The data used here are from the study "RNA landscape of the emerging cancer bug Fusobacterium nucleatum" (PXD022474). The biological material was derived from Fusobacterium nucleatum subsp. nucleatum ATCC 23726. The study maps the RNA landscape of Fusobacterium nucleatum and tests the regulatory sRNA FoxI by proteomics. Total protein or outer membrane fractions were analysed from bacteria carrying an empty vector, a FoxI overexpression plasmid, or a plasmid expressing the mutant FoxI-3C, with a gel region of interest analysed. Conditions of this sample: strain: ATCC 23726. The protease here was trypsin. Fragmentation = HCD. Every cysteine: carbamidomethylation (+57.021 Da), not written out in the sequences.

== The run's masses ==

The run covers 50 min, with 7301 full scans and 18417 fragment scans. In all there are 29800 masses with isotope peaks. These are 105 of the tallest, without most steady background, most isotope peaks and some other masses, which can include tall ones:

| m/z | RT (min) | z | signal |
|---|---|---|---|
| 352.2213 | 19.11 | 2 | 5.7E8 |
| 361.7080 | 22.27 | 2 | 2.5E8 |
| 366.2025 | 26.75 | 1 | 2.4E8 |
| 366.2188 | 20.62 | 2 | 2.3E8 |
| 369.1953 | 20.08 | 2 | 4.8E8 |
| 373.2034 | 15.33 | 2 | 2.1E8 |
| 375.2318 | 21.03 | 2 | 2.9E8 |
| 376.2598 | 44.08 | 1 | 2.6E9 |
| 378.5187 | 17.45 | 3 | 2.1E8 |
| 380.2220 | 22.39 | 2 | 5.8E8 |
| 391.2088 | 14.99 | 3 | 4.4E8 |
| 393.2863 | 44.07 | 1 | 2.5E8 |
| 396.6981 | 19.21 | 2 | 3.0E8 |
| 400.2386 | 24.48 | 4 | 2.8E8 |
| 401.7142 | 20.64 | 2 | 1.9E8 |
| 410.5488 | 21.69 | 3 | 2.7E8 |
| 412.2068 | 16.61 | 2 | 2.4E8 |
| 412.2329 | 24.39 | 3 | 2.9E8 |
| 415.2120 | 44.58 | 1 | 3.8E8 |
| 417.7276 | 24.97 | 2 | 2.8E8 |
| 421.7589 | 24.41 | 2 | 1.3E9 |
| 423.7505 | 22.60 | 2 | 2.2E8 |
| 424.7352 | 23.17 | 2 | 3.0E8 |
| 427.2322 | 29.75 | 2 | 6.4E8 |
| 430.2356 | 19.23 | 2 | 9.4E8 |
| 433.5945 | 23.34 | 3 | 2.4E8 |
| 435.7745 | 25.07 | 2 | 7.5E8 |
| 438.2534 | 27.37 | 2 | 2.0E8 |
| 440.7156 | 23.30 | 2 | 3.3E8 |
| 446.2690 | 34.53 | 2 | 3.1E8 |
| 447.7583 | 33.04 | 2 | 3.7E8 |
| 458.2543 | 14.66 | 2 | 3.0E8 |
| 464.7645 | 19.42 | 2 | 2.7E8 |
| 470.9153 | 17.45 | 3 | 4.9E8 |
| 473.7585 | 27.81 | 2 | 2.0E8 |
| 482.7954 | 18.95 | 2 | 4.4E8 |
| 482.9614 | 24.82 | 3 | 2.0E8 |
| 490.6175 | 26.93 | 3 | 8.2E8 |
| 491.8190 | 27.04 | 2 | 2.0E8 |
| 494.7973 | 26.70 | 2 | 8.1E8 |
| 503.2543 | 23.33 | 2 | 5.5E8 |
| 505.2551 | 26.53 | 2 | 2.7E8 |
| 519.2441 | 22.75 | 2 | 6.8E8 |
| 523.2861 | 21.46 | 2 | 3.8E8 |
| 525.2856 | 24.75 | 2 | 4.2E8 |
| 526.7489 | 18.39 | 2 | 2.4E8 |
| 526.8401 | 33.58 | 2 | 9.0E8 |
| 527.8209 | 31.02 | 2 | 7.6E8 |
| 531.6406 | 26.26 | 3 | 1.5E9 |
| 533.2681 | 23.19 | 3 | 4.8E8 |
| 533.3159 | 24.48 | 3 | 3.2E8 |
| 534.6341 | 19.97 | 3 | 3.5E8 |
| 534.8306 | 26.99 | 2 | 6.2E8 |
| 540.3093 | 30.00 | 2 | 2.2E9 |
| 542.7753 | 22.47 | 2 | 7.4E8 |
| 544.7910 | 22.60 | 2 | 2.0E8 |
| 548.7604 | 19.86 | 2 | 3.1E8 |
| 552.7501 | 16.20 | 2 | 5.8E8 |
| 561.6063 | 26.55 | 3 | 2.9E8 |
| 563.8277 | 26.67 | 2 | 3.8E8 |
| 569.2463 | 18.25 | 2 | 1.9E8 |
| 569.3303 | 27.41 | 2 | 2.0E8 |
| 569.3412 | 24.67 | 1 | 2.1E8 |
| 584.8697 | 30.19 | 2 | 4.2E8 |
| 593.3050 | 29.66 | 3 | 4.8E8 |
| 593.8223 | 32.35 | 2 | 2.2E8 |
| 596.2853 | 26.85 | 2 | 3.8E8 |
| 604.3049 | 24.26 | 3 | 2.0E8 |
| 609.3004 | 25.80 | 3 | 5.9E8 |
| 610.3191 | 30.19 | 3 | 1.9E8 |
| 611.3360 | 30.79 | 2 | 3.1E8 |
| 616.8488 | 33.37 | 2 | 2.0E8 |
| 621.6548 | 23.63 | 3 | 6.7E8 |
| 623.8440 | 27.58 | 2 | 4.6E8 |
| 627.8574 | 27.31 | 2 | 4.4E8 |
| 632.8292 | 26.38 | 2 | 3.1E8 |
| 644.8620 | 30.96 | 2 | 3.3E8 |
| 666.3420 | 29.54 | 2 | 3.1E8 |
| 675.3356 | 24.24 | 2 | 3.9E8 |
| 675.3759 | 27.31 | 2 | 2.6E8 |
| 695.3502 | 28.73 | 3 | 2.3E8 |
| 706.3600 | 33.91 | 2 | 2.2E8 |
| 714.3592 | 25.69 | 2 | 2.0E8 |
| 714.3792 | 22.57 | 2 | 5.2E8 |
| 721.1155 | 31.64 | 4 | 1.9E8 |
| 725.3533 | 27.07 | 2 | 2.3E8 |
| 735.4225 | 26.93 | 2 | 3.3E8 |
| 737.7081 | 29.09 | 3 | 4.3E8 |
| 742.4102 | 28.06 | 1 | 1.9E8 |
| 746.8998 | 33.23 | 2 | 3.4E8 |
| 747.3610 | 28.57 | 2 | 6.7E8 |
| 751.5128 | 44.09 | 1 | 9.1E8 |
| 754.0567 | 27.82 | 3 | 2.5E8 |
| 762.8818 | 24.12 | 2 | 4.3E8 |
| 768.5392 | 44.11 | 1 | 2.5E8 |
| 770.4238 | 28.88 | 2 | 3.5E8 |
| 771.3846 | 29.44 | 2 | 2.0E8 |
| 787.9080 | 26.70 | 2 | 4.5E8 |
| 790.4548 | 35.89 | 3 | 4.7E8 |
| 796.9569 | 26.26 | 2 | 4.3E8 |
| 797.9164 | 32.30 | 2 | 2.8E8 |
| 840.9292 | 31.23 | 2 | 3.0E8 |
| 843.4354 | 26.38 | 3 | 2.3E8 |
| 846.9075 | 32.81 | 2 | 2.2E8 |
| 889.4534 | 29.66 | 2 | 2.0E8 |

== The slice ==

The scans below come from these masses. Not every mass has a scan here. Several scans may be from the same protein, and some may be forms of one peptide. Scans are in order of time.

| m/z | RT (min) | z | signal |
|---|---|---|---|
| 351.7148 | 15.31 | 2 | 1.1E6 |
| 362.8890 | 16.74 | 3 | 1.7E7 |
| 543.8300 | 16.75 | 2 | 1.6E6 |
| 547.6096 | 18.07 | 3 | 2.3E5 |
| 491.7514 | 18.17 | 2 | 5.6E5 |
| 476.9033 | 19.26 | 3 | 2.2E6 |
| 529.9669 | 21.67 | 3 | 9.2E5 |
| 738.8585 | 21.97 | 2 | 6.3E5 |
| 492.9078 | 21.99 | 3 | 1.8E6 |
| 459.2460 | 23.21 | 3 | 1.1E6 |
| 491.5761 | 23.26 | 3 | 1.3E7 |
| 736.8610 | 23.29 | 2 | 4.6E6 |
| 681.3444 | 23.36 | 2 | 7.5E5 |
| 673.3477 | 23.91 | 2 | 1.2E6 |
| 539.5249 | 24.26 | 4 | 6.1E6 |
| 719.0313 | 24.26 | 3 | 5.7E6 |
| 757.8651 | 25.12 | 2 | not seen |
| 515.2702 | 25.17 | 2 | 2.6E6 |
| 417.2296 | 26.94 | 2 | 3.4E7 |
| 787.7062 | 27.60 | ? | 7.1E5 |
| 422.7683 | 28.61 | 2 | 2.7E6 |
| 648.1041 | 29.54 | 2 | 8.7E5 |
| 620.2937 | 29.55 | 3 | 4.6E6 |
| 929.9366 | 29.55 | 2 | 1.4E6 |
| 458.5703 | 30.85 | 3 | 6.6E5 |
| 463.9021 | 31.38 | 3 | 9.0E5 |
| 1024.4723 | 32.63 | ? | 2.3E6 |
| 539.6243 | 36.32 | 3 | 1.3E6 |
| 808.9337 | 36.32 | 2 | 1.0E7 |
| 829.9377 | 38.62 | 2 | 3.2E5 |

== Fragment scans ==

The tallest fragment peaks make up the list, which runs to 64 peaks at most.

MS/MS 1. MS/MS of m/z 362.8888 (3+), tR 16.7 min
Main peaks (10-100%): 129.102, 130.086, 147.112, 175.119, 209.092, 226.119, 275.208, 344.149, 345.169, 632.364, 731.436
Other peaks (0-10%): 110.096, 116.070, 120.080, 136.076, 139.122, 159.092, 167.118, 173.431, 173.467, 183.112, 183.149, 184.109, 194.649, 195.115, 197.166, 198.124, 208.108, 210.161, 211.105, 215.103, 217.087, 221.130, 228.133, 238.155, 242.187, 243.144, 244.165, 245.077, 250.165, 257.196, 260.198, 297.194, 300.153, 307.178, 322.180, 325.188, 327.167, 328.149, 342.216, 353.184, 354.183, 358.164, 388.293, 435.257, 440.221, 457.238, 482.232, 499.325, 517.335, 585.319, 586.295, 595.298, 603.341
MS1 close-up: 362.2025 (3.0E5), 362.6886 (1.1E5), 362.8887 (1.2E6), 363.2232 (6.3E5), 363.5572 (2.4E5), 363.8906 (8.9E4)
Suggested sequence: LNKVDELKK - 99%
Source protein: S-adenosylmethionine synthase (metK, Q8RGE5)
What each peak is:
- 147.112: y1
- 275.208: y2
- 388.293: y3
- 194.649: y3(2+)
- 517.335: y4
- 632.364: y5
- 731.436: y6
- 228.133: b2
- 129.102: y1-H2O
- 130.086: y1-NH3
- 257.196: y2-H2O
- 499.325: y4-H2O
- 250.165: y4-H2O(2+)
- 211.105: b2-NH3
- 342.216: int(NKV)
- 358.164: int(DEL)
- 457.238: int(NKVD)

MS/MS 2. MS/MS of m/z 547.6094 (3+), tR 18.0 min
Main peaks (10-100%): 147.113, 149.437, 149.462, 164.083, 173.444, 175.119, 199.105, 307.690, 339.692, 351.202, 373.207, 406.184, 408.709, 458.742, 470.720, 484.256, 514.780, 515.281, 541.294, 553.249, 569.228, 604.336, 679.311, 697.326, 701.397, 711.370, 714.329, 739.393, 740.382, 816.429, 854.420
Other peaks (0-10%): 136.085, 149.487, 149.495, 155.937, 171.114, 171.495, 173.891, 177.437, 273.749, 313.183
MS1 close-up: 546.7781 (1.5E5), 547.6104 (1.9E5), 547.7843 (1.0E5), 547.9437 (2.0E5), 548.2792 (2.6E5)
Suggested sequence: (+26.02)-HGGGAFSGKDPSKVDR - 40%; another sequence or form - 60%
Source protein: S-adenosylmethionine synthase (metK, Q8RGE5), if the peptide is right
What each peak is:
- 175.119: y1
- 604.336: y5
- 701.397: y6
- 351.202: y6(2+)
- 816.429: y7
- 408.709: y7(2+)
- 164.083: b1
- 406.184: b5
- 553.249: b6
- 470.720: b10(2+)
- 136.085: a1

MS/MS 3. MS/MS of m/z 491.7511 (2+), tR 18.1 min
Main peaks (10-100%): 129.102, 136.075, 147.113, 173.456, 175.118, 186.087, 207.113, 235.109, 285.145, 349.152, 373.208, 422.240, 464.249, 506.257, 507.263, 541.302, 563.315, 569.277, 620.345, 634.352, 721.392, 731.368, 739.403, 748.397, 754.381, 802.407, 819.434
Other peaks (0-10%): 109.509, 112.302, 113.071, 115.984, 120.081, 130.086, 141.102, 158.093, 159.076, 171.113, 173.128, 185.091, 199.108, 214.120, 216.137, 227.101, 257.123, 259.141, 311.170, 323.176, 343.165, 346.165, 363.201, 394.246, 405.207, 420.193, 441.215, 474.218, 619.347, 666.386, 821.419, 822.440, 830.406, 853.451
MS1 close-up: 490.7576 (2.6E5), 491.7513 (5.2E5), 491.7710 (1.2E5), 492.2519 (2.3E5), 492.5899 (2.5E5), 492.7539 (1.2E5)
Suggested sequence: YANAVTSTR - 99%
Source protein: TonB-dependent receptor plug domain protein (HMPREF0397_0113, D5RA78)
What each peak is:
- 175.118: y1
- 363.201: y3
- 464.249: y4
- 563.315: y5
- 634.352: y6
- 748.397: y7
- 819.434: y8
- 235.109: b2
- 349.152: b3
- 420.193: b4
- 158.093: y1-NH3
- 259.141: y2-NH3
- 731.368: y7-NH3
- 802.407: y8-NH3
- 207.113: a2
- 171.113: int(AV)
- 186.087: int(AN)
- 257.123: int(ANA)
- 136.075: imm. Y

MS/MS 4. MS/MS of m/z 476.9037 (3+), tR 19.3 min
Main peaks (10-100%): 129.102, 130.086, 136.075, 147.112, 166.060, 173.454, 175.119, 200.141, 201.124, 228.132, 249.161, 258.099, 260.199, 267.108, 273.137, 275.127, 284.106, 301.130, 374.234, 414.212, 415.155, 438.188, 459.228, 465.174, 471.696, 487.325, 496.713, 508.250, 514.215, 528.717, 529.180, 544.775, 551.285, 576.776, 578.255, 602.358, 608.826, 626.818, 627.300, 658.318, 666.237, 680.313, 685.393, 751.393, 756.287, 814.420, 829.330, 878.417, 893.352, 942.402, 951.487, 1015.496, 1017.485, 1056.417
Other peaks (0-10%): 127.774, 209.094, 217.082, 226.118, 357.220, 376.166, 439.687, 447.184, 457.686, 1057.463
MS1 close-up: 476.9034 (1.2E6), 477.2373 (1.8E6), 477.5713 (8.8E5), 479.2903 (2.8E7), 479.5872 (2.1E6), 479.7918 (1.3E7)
Suggested sequence: IYHHEM(+15.99)DINIK - 99%
Source protein: arsenite-transporting ATPase (HMPREF0397_1651, D5REL6)
What each peak is:
- 147.112: y1
- 260.199: y2
- 374.234: y3
- 487.325: y4
- 602.358: y5
- 878.417: y7
- 1015.496: y8
- 508.250: y8(2+)
- 576.776: y9(2+)
- 658.318: y10(2+)
- 414.212: b3
- 680.313: b5
- 471.696: b7(2+)
- 129.102: y1-H2O
- 130.086: y1-NH3
- 357.220: y3-NH3
- 685.393: y6-CH4SO
- 951.487: y8-CH4SO
- 544.775: y9-CH4SO(2+)
- 249.161: a2
- 438.188: int(YHH)
- 136.075: imm. Y

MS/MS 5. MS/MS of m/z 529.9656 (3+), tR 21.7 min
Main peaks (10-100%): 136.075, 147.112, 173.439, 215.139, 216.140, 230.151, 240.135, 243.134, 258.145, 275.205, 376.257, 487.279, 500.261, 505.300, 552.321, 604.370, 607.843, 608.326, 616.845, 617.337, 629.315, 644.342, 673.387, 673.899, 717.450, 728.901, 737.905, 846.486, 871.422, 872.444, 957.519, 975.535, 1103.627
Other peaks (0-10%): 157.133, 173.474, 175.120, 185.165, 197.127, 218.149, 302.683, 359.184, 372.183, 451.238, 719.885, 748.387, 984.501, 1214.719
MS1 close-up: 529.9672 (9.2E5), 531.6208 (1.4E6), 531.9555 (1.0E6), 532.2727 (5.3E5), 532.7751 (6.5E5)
Suggested sequence: IEIEKEEIVETKK - 99%
Source protein: Methionine--tRNA ligase (metG, Q8RE57)
What each peak is:
- 147.112: y1
- 275.205: y2
- 376.257: y3
- 505.300: y4
- 604.370: y5
- 302.683: y5(2+)
- 717.450: y6
- 846.486: y7
- 975.535: y8
- 1103.627: y9
- 552.321: y9(2+)
- 616.845: y10(2+)
- 673.387: y11(2+)
- 737.905: y12(2+)
- 243.134: b2
- 487.279: y4-H2O
- 957.519: y8-H2O
- 607.843: y10-H2O(2+)
- 608.326: y10-NH3(2+)
- 728.901: y12-H2O(2+)
- 215.139: a2
- 230.151: int(TK)
- 240.135: int(EK-H2O)
- 258.145: int(EK)
- 216.140: a2+i

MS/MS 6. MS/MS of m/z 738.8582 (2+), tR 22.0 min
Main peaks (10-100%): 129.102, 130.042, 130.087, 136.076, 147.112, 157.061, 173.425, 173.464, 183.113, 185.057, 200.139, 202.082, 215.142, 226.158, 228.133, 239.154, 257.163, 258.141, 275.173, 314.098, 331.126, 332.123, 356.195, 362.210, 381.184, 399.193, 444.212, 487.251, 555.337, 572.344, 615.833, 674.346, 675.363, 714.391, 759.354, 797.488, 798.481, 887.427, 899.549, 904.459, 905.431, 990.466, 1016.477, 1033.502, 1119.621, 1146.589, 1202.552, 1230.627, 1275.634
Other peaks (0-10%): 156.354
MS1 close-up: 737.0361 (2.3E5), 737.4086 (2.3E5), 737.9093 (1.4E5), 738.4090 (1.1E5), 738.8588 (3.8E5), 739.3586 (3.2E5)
Suggested sequence: SNEIEW(+3.99)ARPDQK - 90%
Source protein: S-adenosylmethionine synthase (metK, Q8RGE5)
What each peak is:
- 147.112: y1
- 275.173: y2
- 487.251: y4
- 714.391: y6
- 904.459: y7
- 1033.502: y8
- 1146.589: y9
- 1275.634: y10
- 202.082: b2
- 331.126: b3
- 444.212: b4
- 990.466: b8
- 1202.552: b10
- 129.102: y1-H2O
- 130.087: y1-NH3
- 257.163: y2-H2O
- 258.141: y2-NH3
- 887.427: y7-NH3
- 1016.477: y8-NH3
- 185.057: b2-NH3
- 314.098: b3-NH3

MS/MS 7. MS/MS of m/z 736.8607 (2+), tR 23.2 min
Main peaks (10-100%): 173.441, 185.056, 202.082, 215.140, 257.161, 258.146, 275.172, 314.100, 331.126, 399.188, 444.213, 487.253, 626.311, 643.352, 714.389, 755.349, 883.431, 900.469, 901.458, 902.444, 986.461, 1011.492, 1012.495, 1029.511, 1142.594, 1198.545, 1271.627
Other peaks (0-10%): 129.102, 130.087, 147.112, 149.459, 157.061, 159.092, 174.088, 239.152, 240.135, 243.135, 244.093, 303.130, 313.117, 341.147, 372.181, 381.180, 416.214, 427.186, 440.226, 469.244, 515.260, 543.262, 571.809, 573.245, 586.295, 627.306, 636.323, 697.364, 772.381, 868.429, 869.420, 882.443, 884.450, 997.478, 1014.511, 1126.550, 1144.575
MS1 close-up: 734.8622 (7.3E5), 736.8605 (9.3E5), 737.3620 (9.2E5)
Compared with scan 6, the neutral mass is about 4.00 Da lighter. Shared peaks include that scan's b2, b3, b4, y1, y2, y4 and y6. Moved by the same mass: scan 6's b8 to 986.461, b10 to 1198.545, y7 to 900.469, y8 to 1029.511, y9 to 1142.594.
Suggested sequence: SNEIEWARPDQK - 99%
Source protein: S-adenosylmethionine synthase (metK, Q8RGE5)
What each peak is:
- 147.112: y1
- 275.172: y2
- 487.253: y4
- 643.352: y5
- 714.389: y6
- 900.469: y7
- 1029.511: y8
- 515.260: y8(2+)
- 1142.594: y9
- 571.809: y9(2+)
- 1271.627: y10
- 636.323: y10(2+)
- 202.082: b2
- 331.126: b3
- 444.213: b4
- 573.245: b5
- 986.461: b8
- 1198.545: b10
- 129.102: y1-H2O
- 130.087: y1-NH3
- 257.161: y2-H2O
- 258.146: y2-NH3
- 469.244: y4-H2O
- 697.364: y6-NH3
- 883.431: y7-NH3
- 1011.492: y8-H2O
- 1012.495: y8-NH3
- 185.056: b2-NH3
- 313.117: b3-H2O
- 314.100: b3-NH3
- 427.186: b4-NH3
- 174.088: a2
- 303.130: a3
- 416.214: a4
- 215.140: int(EI-CO)
- 243.135: int(EI)
- 244.093: int(NE)
- 341.147: int(PDQ)
- 440.226: int(ARPD)
- 159.092: imm. W

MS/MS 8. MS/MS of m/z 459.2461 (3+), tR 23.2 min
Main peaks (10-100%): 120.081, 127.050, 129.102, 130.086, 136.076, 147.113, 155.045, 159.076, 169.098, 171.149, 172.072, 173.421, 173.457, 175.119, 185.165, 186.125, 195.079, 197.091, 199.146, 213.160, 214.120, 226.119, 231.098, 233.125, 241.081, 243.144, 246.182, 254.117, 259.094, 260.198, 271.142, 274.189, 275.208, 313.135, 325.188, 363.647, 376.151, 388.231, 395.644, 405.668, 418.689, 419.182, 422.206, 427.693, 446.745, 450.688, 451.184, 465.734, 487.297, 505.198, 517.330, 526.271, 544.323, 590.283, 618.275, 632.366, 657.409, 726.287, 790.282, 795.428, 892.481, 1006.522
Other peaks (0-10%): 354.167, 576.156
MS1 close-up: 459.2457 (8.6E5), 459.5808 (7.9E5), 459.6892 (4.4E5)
Suggested sequence: GNVVNPYDEIKK - 99%
Source protein: Methionine--tRNA ligase (metG, Q8RE57)
What each peak is:
- 147.113: y1
- 275.208: y2
- 517.330: y4
- 632.366: y5
- 795.428: y6
- 892.481: y7
- 446.745: y7(2+)
- 1006.522: y8
- 172.072: b2
- 271.142: b3
- 129.102: y1-H2O
- 130.086: y1-NH3
- 155.045: b2-NH3
- 254.117: b3-NH3
- 243.144: a3
- 376.151: int(PYD)
- 505.198: int(PYDE)
- 618.275: int(PYDEI)
- 136.076: imm. Y

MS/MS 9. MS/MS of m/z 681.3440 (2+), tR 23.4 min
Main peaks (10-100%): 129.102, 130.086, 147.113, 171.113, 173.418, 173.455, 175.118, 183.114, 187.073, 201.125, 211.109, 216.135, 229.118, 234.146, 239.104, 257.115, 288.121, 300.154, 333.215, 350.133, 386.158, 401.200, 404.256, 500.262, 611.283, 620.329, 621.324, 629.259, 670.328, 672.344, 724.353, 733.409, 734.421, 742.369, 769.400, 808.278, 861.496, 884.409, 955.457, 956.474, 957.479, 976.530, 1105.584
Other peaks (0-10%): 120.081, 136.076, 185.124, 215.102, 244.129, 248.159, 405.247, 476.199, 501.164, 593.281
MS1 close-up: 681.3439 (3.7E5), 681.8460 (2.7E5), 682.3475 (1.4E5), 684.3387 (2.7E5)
Suggested sequence: (+42.01)-VDEDKISEAVSK - 90%
Source protein: S-adenosylmethionine synthase (metK, Q8RGE5)
What each peak is:
- 147.113: y1
- 234.146: y2
- 333.215: y3
- 404.256: y4
- 620.329: y6
- 733.409: y7
- 861.496: y8
- 976.530: y9
- 1105.584: y10
- 257.115: b2
- 386.158: b3
- 742.369: b6
- 129.102: y1-H2O
- 130.086: y1-NH3
- 216.135: y2-H2O
- 239.104: b2-H2O
- 724.353: b6-H2O
- 229.118: a2
- 672.344: precursor-H2O(2+)
- 171.113: int(AV)
- 183.114: int(IS-H2O)
- 201.125: int(IS)
- 244.129: int(DK)
- 288.121: int(SEA)

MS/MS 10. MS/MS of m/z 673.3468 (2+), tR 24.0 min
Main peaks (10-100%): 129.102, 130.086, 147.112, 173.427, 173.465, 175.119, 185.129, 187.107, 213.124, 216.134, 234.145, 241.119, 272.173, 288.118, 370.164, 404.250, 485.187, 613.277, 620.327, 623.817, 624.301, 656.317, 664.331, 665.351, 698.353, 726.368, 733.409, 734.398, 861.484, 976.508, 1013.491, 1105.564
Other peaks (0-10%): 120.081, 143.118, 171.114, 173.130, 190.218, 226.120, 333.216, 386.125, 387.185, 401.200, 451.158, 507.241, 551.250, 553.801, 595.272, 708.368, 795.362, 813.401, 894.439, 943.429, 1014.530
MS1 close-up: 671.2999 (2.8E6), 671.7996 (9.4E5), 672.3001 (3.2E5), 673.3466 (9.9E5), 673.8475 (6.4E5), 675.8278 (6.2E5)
Against scan 9, this peptide measures about 15.99 Da lighter. Shared peaks include scan 9's y1, y2, y3, y4, y6, y7 and y10. Moved by the same mass: scan 9's b2 to 241.119, b3 to 370.164, b6 to 726.368.
Suggested sequence: (+26.02)-VDEDKISEAVSK - 90%
Source protein: S-adenosylmethionine synthase (metK, Q8RGE5)
What each peak is:
- 147.112: y1
- 234.145: y2
- 333.216: y3
- 404.250: y4
- 620.327: y6
- 733.409: y7
- 1105.564: y10
- 241.119: b2
- 370.164: b3
- 485.187: b4
- 613.277: b5
- 726.368: b6
- 813.401: b7
- 1013.491: b9
- 507.241: b9(2+)
- 129.102: y1-H2O
- 130.086: y1-NH3
- 216.134: y2-H2O
- 595.272: b5-H2O
- 708.368: b6-H2O
- 213.124: a2
- 664.331: precursor-H2O(2+)
- 143.118: int(AV-CO)
- 171.114: int(AV)
- 187.107: int(VS)
- 288.118: int(SEA)
- 387.185: int(SEAV)

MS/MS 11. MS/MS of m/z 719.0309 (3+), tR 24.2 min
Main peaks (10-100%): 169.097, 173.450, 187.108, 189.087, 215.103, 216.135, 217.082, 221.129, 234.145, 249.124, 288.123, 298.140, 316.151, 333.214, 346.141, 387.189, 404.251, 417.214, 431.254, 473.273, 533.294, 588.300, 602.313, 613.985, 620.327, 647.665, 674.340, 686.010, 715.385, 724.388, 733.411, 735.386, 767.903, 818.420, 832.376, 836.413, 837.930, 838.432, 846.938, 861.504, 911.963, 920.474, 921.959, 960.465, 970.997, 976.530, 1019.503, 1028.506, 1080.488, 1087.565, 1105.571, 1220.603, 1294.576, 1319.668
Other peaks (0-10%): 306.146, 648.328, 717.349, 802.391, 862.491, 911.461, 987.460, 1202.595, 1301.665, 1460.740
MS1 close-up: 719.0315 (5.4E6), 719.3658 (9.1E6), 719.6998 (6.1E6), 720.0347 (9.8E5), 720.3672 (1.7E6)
Compared with scan 9, this peptide measures about 793.40 Da heavier. Recurring here: scan 9's y2, y3, y4, y6, y7, y8, y9 and y10.
Suggested sequence: VDTFGTSKVDEDKISEAVSK - 99%
Source protein: S-adenosylmethionine synthase (metK, Q8RGE5)
What each peak is:
- 234.145: y2
- 333.214: y3
- 404.251: y4
- 533.294: y5
- 620.327: y6
- 733.411: y7
- 861.504: y8
- 431.254: y8(2+)
- 976.530: y9
- 1105.571: y10
- 1220.603: y11
- 1319.668: y12
- 724.388: y13(2+)
- 767.903: y14(2+)
- 818.420: y15(2+)
- 846.938: y16(2+)
- 920.474: y17(2+)
- 613.985: y17(3+)
- 970.997: y18(2+)
- 647.665: y18(3+)
- 1028.506: y19(2+)
- 686.010: y19(3+)
- 215.103: b2
- 316.151: b3
- 836.413: b8
- 1294.576: b12
- 216.135: y2-H2O
- 602.313: y6-H2O
- 1087.565: y10-H2O
- 1202.595: y11-H2O
- 1301.665: y12-H2O
- 837.930: y16-H2O(2+)
- 838.432: y16-NH3(2+)
- 911.461: y17-H2O(2+)
- 911.963: y17-NH3(2+)
- 1019.503: y19-H2O(2+)
- 298.140: b3-H2O
- 187.108: a2
- 189.087: int(TS)
- 217.082: int(DT)
- 221.129: int(TF-CO)
- 249.124: int(TF)
- 306.146: int(TFG)
- 387.189: int(SEAV)

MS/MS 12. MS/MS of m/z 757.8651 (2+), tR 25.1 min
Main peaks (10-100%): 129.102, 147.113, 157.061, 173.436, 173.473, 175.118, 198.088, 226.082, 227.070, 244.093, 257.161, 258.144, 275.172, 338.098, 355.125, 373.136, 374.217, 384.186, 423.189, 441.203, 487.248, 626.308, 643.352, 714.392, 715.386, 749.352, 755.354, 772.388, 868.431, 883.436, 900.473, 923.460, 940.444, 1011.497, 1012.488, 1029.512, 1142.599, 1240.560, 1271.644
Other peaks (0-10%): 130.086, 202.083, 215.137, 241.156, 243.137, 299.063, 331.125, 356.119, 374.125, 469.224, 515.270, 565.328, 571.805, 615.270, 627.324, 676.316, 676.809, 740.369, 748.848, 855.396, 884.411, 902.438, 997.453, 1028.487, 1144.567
Against scan 7, the neutral mass is about 42.01 Da heavier. Recurring here: scan 7's y4, y5, y6, y7, y8, y9, y9(2+) and y10. Shifted by that mass: that scan's b2 to 244.093, b3 to 373.136, b8 to 1028.487, b10 to 1240.560.
Suggested sequence: (+42.01)-SNEIEWARPDQK - 85%; another sequence or form - 15%
Source protein: S-adenosylmethionine synthase (metK, Q8RGE5)
What each peak is:
- 147.113: y1
- 275.172: y2
- 487.248: y4
- 643.352: y5
- 714.392: y6
- 900.473: y7
- 1029.512: y8
- 1142.599: y9
- 571.805: y9(2+)
- 1271.644: y10
- 244.093: b2
- 373.136: b3
- 615.270: b5
- 1028.487: b8
- 1240.560: b10
- 129.102: y1-H2O
- 130.086: y1-NH3
- 257.161: y2-H2O
- 258.144: y2-NH3
- 883.436: y7-NH3
- 1011.497: y8-H2O
- 1012.488: y8-NH3
- 627.324: y10-H2O(2+)
- 226.082: b2-H2O
- 227.070: b2-NH3
- 355.125: b3-H2O
- 749.352: precursor-NH3(2+)
- 243.137: int(EI)

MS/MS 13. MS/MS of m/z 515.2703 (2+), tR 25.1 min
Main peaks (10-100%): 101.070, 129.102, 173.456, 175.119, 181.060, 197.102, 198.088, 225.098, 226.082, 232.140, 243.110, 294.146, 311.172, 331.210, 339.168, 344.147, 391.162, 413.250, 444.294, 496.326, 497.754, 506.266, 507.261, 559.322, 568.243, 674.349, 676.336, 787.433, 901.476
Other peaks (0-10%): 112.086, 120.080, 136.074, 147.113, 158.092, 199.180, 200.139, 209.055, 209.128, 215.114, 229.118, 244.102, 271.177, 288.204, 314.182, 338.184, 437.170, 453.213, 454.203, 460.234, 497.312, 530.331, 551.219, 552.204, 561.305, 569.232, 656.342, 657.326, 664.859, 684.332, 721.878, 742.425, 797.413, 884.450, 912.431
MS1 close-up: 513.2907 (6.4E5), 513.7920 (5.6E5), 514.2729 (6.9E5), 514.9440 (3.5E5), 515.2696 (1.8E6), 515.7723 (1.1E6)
Suggested sequence: QNIDDIVGR - 99%
Source protein: Nicotinate-nucleotide--dimethylbenzimidazole phosphoribosyltransferase (cobT, D5REF1)
What each peak is:
- 175.119: y1
- 232.140: y2
- 331.210: y3
- 444.294: y4
- 559.322: y5
- 674.349: y6
- 787.433: y7
- 901.476: y8
- 243.110: b2
- 158.092: y1-NH3
- 314.182: y3-NH3
- 656.342: y6-H2O
- 657.326: y6-NH3
- 884.450: y8-NH3
- 225.098: b2-H2O
- 226.082: b2-NH3
- 338.184: b3-H2O
- 339.168: b3-NH3
- 453.213: b4-H2O
- 568.243: b5-H2O
- 101.070: a1
- 215.114: a2
- 506.266: precursor-H2O(2+)
- 229.118: int(ID)
- 344.147: int(IDD)
- 112.086: imm. R-NH3

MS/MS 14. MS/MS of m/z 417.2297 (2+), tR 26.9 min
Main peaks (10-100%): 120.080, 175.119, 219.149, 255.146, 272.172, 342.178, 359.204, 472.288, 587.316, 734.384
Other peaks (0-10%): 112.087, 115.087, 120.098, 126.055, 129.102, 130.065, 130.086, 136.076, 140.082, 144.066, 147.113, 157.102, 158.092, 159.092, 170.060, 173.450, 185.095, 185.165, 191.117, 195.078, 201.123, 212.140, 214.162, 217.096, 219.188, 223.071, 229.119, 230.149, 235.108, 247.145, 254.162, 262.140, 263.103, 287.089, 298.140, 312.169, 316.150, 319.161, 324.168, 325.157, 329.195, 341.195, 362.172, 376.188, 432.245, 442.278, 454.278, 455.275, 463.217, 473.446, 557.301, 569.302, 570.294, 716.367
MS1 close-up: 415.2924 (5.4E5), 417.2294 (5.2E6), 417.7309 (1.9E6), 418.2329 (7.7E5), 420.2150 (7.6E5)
Suggested sequence: VFDLSPR - 99%
Source protein: S-adenosylmethionine synthase (metK, Q8RGE5)
What each peak is:
- 175.119: y1
- 272.172: y2
- 359.204: y3
- 472.288: y4
- 587.316: y5
- 734.384: y6
- 247.145: b2
- 362.172: b3
- 158.092: y1-NH3
- 254.162: y2-H2O
- 255.146: y2-NH3
- 341.195: y3-H2O
- 342.178: y3-NH3
- 454.278: y4-H2O
- 569.302: y5-H2O
- 570.294: y5-NH3
- 716.367: y6-H2O
- 219.149: a2
- 201.123: int(LS)
- 229.119: int(DL)
- 235.108: int(FD-CO)
- 263.103: int(FD)
- 298.140: int(DLS-H2O)
- 316.150: int(DLS)
- 376.188: int(FDL)
- 463.217: int(FDLS)
- 112.087: imm. R-NH3
- 120.080: imm. F

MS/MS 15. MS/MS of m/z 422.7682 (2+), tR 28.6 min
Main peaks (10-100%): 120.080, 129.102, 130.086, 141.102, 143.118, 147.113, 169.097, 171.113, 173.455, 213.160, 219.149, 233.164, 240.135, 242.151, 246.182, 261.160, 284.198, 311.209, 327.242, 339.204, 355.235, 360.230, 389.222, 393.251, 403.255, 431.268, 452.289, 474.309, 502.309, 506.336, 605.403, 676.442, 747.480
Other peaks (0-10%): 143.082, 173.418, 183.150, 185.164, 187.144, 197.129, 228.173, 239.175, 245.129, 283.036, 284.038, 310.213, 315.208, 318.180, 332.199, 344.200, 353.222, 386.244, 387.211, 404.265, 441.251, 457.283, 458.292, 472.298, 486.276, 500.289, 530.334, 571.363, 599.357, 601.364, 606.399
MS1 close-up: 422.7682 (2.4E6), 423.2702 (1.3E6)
Suggested sequence: IQLPFVK - 50%; another sequence or form - 50%
Source protein: arsenite-transporting ATPase (HMPREF0397_1651, D5REL6), if the peptide is right
What each peak is:
- 147.113: y1
- 246.182: y2
- 393.251: y3
- 242.151: b2
- 355.235: b3
- 452.289: b4
- 599.357: b5
- 129.102: y1-H2O
- 130.086: y1-NH3
- 228.173: y2-H2O
- 327.242: a3
- 571.363: a5
- 339.204: int(QLP)
- 344.200: int(PFV)
- 457.283: int(LPFV)
- 486.276: int(QLPF)
- 120.080: imm. F

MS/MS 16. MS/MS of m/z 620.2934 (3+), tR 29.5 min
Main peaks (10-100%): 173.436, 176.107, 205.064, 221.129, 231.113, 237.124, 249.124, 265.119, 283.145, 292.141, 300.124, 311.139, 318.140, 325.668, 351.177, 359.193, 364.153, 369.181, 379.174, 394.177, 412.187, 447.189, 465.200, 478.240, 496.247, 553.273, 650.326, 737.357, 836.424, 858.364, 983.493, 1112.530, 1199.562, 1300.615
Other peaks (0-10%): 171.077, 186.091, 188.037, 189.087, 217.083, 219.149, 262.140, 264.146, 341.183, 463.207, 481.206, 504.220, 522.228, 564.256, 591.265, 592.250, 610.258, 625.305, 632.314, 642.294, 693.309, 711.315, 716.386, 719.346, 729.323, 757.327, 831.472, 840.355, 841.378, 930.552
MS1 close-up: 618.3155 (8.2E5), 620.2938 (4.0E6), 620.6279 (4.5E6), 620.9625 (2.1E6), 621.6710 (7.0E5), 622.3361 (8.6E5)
Suggested sequence: FTYFTSEFVSPGHPDK - 99%
Source protein: S-adenosylmethionine synthase (metK, Q8RGE5)
What each peak is:
- 262.140: y2
- 359.193: y3
- 496.247: y4
- 553.273: y5
- 650.326: y6
- 325.668: y6(2+)
- 737.357: y7
- 369.181: y7(2+)
- 836.424: y8
- 983.493: y9
- 1112.530: y10
- 1199.562: y11
- 1300.615: y12
- 249.124: b2
- 412.187: b3
- 341.183: y3-H2O
- 478.240: y4-H2O
- 632.314: y6-H2O
- 719.346: y7-H2O
- 231.113: b2-H2O
- 394.177: b3-H2O
- 642.294: b5-H2O
- 729.323: b6-H2O
- 858.364: b7-H2O
- 221.129: a2
- 171.077: int(TS-H2O)
- 189.087: int(TS)
- 217.083: int(SE)
- 237.124: int(TY-CO)
- 265.119: int(TY)
- 283.145: int(YF-CO)
- 292.141: int(PGH)
- 311.139: int(YF)
- 364.153: int(SEF)
- 379.174: int(SPGH)
- 465.200: int(FTSE)
- 504.220: int(PGHPD)

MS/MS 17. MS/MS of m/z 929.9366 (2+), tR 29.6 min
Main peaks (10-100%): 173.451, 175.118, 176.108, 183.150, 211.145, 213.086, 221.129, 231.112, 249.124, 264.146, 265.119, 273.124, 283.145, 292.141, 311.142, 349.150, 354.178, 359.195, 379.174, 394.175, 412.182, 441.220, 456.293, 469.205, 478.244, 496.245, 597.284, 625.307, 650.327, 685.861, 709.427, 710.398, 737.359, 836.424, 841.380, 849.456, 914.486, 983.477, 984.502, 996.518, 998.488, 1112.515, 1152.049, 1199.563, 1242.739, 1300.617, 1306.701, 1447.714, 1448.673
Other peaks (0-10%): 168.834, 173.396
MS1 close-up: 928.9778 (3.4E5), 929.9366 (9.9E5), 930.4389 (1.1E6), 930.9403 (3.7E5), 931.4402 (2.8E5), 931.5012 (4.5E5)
Same neutral mass as scan 16, in a different charge state and at about the same time. Shared peaks include that scan's y4, y6, y7, y8, y9, y10, y11 and y12.
Suggested sequence: FTYFTSEFVSPGHPDK - 99%
Source protein: S-adenosylmethionine synthase (metK, Q8RGE5)
What each peak is:
- 359.195: y3
- 496.245: y4
- 650.327: y6
- 737.359: y7
- 836.424: y8
- 983.477: y9
- 1112.515: y10
- 1199.563: y11
- 1300.617: y12
- 1447.714: y13
- 249.124: b2
- 412.182: b3
- 478.244: y4-H2O
- 231.112: b2-H2O
- 394.175: b3-H2O
- 221.129: a2
- 213.086: int(PD)
- 265.119: int(TY)
- 292.141: int(PGH)
- 379.174: int(SPGH)

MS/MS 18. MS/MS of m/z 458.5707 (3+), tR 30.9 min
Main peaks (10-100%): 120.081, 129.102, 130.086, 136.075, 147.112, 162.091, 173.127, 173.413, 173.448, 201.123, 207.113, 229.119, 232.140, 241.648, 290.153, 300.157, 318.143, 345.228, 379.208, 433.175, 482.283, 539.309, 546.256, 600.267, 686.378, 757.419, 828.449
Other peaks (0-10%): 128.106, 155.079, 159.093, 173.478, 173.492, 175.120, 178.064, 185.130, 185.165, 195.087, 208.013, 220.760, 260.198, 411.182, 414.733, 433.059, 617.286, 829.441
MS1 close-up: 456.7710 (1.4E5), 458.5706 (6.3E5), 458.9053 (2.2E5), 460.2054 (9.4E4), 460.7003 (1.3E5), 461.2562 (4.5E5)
Suggested sequence: (+26.02)-YQDLAAFGHIGR - 90%
Source protein: S-adenosylmethionine synthase (metK, Q8RGE5)
What each peak is:
- 175.120: y1
- 232.140: y2
- 345.228: y3
- 482.283: y4
- 241.648: y4(2+)
- 539.309: y5
- 686.378: y6
- 757.419: y7
- 379.208: y7(2+)
- 828.449: y8
- 414.733: y8(2+)
- 318.143: b2
- 433.175: b3
- 546.256: b4
- 617.286: b5
- 600.267: b5-NH3
- 162.091: a1
- 290.153: a2
- 185.130: int(LA)
- 195.087: int(GH)
- 201.123: int(DL-CO)
- 229.119: int(DL)
- 300.157: int(DLA)
- 120.081: imm. F
- 136.075: imm. Y

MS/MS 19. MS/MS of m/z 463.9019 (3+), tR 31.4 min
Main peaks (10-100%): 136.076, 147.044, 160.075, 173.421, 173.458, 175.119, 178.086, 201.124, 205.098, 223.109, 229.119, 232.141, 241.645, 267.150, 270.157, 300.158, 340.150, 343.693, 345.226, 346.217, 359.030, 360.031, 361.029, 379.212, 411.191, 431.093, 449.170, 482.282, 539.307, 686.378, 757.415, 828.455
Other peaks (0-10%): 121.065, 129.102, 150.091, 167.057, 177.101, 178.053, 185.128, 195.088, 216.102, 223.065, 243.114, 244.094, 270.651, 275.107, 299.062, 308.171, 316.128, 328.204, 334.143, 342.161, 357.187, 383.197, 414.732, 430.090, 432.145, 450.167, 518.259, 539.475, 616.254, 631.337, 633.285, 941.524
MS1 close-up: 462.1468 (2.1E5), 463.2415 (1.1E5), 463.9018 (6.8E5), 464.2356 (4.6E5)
Relative to scan 18, the neutral mass is about 15.99 Da heavier. Recurring here: scan 18's y4, y4(2+), y5, y6, y7, y7(2+), y8 and y8(2+). Shifted by that mass: scan 18's b2 to 334.143, b3 to 449.170, b5 to 633.285.
Suggested sequence: (+42.01)-YQDLAAFGHIGR - 85%; another sequence or form - 15%
Source protein: S-adenosylmethionine synthase (metK, Q8RGE5)
What each peak is:
- 175.119: y1
- 232.141: y2
- 345.226: y3
- 482.282: y4
- 241.645: y4(2+)
- 539.307: y5
- 270.157: y5(2+)
- 686.378: y6
- 343.693: y6(2+)
- 757.415: y7
- 379.212: y7(2+)
- 828.455: y8
- 414.732: y8(2+)
- 941.524: y9
- 334.143: b2
- 449.170: b3
- 633.285: b5
- 328.204: y3-NH3
- 316.128: b2-H2O
- 432.145: b3-NH3
- 616.254: b5-NH3
- 178.086: a1
- 177.101: int(FG-CO)
- 185.128: int(LA)
- 195.088: int(GH)
- 201.124: int(DL-CO)
- 205.098: int(FG)
- 229.119: int(DL)
- 244.094: int(QD)
- 300.158: int(DLA)
- 308.171: int(GHI)
- 136.076: imm. Y

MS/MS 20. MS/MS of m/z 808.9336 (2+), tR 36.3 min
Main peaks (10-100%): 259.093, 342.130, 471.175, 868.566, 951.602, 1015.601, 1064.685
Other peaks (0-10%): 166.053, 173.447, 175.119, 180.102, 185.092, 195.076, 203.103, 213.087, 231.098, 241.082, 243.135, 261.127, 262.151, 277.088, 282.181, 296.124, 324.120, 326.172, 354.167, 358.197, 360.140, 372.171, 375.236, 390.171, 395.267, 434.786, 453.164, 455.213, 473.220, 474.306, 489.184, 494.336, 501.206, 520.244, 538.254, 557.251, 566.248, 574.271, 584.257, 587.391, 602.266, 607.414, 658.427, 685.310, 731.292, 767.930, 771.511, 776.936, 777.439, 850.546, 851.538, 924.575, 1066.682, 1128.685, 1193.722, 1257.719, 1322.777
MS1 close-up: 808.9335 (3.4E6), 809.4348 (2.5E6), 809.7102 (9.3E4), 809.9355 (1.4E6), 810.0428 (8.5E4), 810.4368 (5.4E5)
Suggested sequence: ETEELM(+15.99)PLALVLSR - 99%
Source protein: S-adenosylmethionine synthase (metK, Q8RGE5)
What each peak is:
- 175.119: y1
- 262.151: y2
- 375.236: y3
- 474.306: y4
- 587.391: y5
- 658.427: y6
- 771.511: y7
- 868.566: y8
- 434.786: y8(2+)
- 1015.601: y9
- 1128.685: y10
- 1257.719: y11
- 231.098: b2
- 360.140: b3
- 489.184: b4
- 602.266: b5
- 850.546: y8-H2O
- 851.538: y8-NH3
- 951.602: y9-CH4SO
- 1064.685: y10-CH4SO
- 1193.722: y11-CH4SO
- 1322.777: y12-CH4SO
- 213.087: b2-H2O
- 342.130: b3-H2O
- 471.175: b4-H2O
- 584.257: b5-H2O
- 685.310: b6-CH4SO
- 731.292: b6-H2O
- 203.103: a2
- 574.271: a5
- 776.936: precursor-CH4SO(2+)
- 241.082: int(EE-H2O)
- 243.135: int(EL)
- 259.093: int(EE)
- 261.127: int(LM(+15.99))
- 282.181: int(PLA)
- 390.171: int(ELM(+15.99))
- 395.267: int(PLAL)
- 494.336: int(PLALV)
- 777.439: precursor-CH4SO(2+)+i

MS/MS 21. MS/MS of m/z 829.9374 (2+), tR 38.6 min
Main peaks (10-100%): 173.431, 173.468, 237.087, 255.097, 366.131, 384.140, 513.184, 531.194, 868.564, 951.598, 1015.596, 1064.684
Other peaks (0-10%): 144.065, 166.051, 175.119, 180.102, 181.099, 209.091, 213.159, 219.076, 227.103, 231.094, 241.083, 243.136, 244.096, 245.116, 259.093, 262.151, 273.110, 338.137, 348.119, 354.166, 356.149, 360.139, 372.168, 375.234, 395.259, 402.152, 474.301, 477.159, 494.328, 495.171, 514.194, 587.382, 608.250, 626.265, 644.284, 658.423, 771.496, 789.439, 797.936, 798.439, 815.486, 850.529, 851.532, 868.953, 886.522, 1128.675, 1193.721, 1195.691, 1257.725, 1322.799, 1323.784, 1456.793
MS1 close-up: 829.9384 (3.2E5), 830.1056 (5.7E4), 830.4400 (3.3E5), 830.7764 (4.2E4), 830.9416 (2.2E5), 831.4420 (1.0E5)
Compared with scan 20, the neutral mass is about 42.01 Da heavier. Recurring here: that scan's y4, y5, y6, y7, y8, y9, y10 and y11. Moved by the same mass: that scan's b2 to 273.110, b3 to 402.152, b4 to 531.194, b5 to 644.284.
Suggested sequence: (+42.01)-ETEELM(+15.99)PLALVLSR - 85%; another sequence or form - 15%
Source protein: S-adenosylmethionine synthase (metK, Q8RGE5)
What each peak is:
- 175.119: y1
- 262.151: y2
- 375.234: y3
- 474.301: y4
- 587.382: y5
- 658.423: y6
- 771.496: y7
- 868.564: y8
- 1015.596: y9
- 1128.675: y10
- 1257.725: y11
- 273.110: b2
- 402.152: b3
- 531.194: b4
- 644.284: b5
- 851.532: y8-NH3
- 951.598: y9-CH4SO
- 1064.684: y10-CH4SO
- 1193.721: y11-CH4SO
- 255.097: b2-H2O
- 384.140: b3-H2O
- 513.184: b4-H2O
- 626.265: b5-H2O
- 144.065: a1
- 245.116: a2
- 797.936: precursor-CH4SO(2+)
- 213.159: int(LV)
- 241.083: int(EE-H2O)
- 243.136: int(EL)
- 259.093: int(EE)
- 360.139: int(TEE)
- 798.439: precursor-CH4SO(2+)+i

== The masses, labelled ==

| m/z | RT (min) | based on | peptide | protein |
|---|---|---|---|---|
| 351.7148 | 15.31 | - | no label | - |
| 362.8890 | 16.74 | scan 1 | LNKVDELKK | metK |
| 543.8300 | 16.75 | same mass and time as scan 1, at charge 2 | LNKVDELKK | metK |
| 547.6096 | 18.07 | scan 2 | (+26.02)-HGGGAFSGKDPSKVDR (only a guess) | metK, if the peptide is right |
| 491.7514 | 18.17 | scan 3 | YANAVTSTR | TonB-dependent receptor plug domain protein (D5RA78) |
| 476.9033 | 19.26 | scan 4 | IYHHEM(+15.99)DINIK | arsenite-transporting ATPase (D5REL6) |
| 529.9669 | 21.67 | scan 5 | IEIEKEEIVETKK | metG |
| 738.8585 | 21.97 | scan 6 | SNEIEW(+3.99)ARPDQK | metK |
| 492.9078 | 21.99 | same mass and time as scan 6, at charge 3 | SNEIEW(+3.99)ARPDQK | metK |
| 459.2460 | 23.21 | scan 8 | GNVVNPYDEIKK | metG |
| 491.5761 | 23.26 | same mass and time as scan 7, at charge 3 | SNEIEWARPDQK | metK |
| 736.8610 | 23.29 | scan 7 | SNEIEWARPDQK | metK |
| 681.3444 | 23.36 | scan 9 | (+42.01)-VDEDKISEAVSK | metK |
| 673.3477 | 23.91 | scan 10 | (+26.02)-VDEDKISEAVSK | metK |
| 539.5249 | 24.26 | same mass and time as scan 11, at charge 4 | VDTFGTSKVDEDKISEAVSK | metK |
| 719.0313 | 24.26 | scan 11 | VDTFGTSKVDEDKISEAVSK | metK |
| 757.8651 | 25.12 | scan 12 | (+42.01)-SNEIEWARPDQK | metK |
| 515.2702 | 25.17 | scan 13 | QNIDDIVGR | cobT |
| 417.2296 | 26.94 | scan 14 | VFDLSPR | metK |
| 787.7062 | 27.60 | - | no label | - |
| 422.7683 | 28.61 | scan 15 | IQLPFVK (only a guess) | arsenite-transporting ATPase (D5REL6), if the peptide is right |
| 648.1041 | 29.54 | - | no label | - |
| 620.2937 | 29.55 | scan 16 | FTYFTSEFVSPGHPDK | metK |
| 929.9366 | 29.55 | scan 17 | FTYFTSEFVSPGHPDK | metK |
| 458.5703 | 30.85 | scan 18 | (+26.02)-YQDLAAFGHIGR | metK |
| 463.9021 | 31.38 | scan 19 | (+42.01)-YQDLAAFGHIGR | metK |
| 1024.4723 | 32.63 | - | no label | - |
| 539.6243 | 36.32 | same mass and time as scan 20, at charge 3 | ETEELM(+15.99)PLALVLSR | metK |
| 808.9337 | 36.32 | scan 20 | ETEELM(+15.99)PLALVLSR | metK |
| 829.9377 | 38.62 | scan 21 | (+42.01)-ETEELM(+15.99)PLALVLSR | metK |

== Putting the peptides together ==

- Scans 1, 6, 7, 9, 10, 11, 12, 14, 16, 17, 18, 19, 20 and 21: 8 peptides of S-adenosylmethionine synthase (metK, Q8RGE5). These scans cover residues 4-19, 124-137, 149-160, 309-335, 350-361 and 371-379 of its 383 residues. Scan 2 may belong here too.
- Scans 5 and 8: 2 peptides of Methionine--tRNA ligase (metG, Q8RE57). These scans cover residues 304-315 and 511-523 of its 636 residues.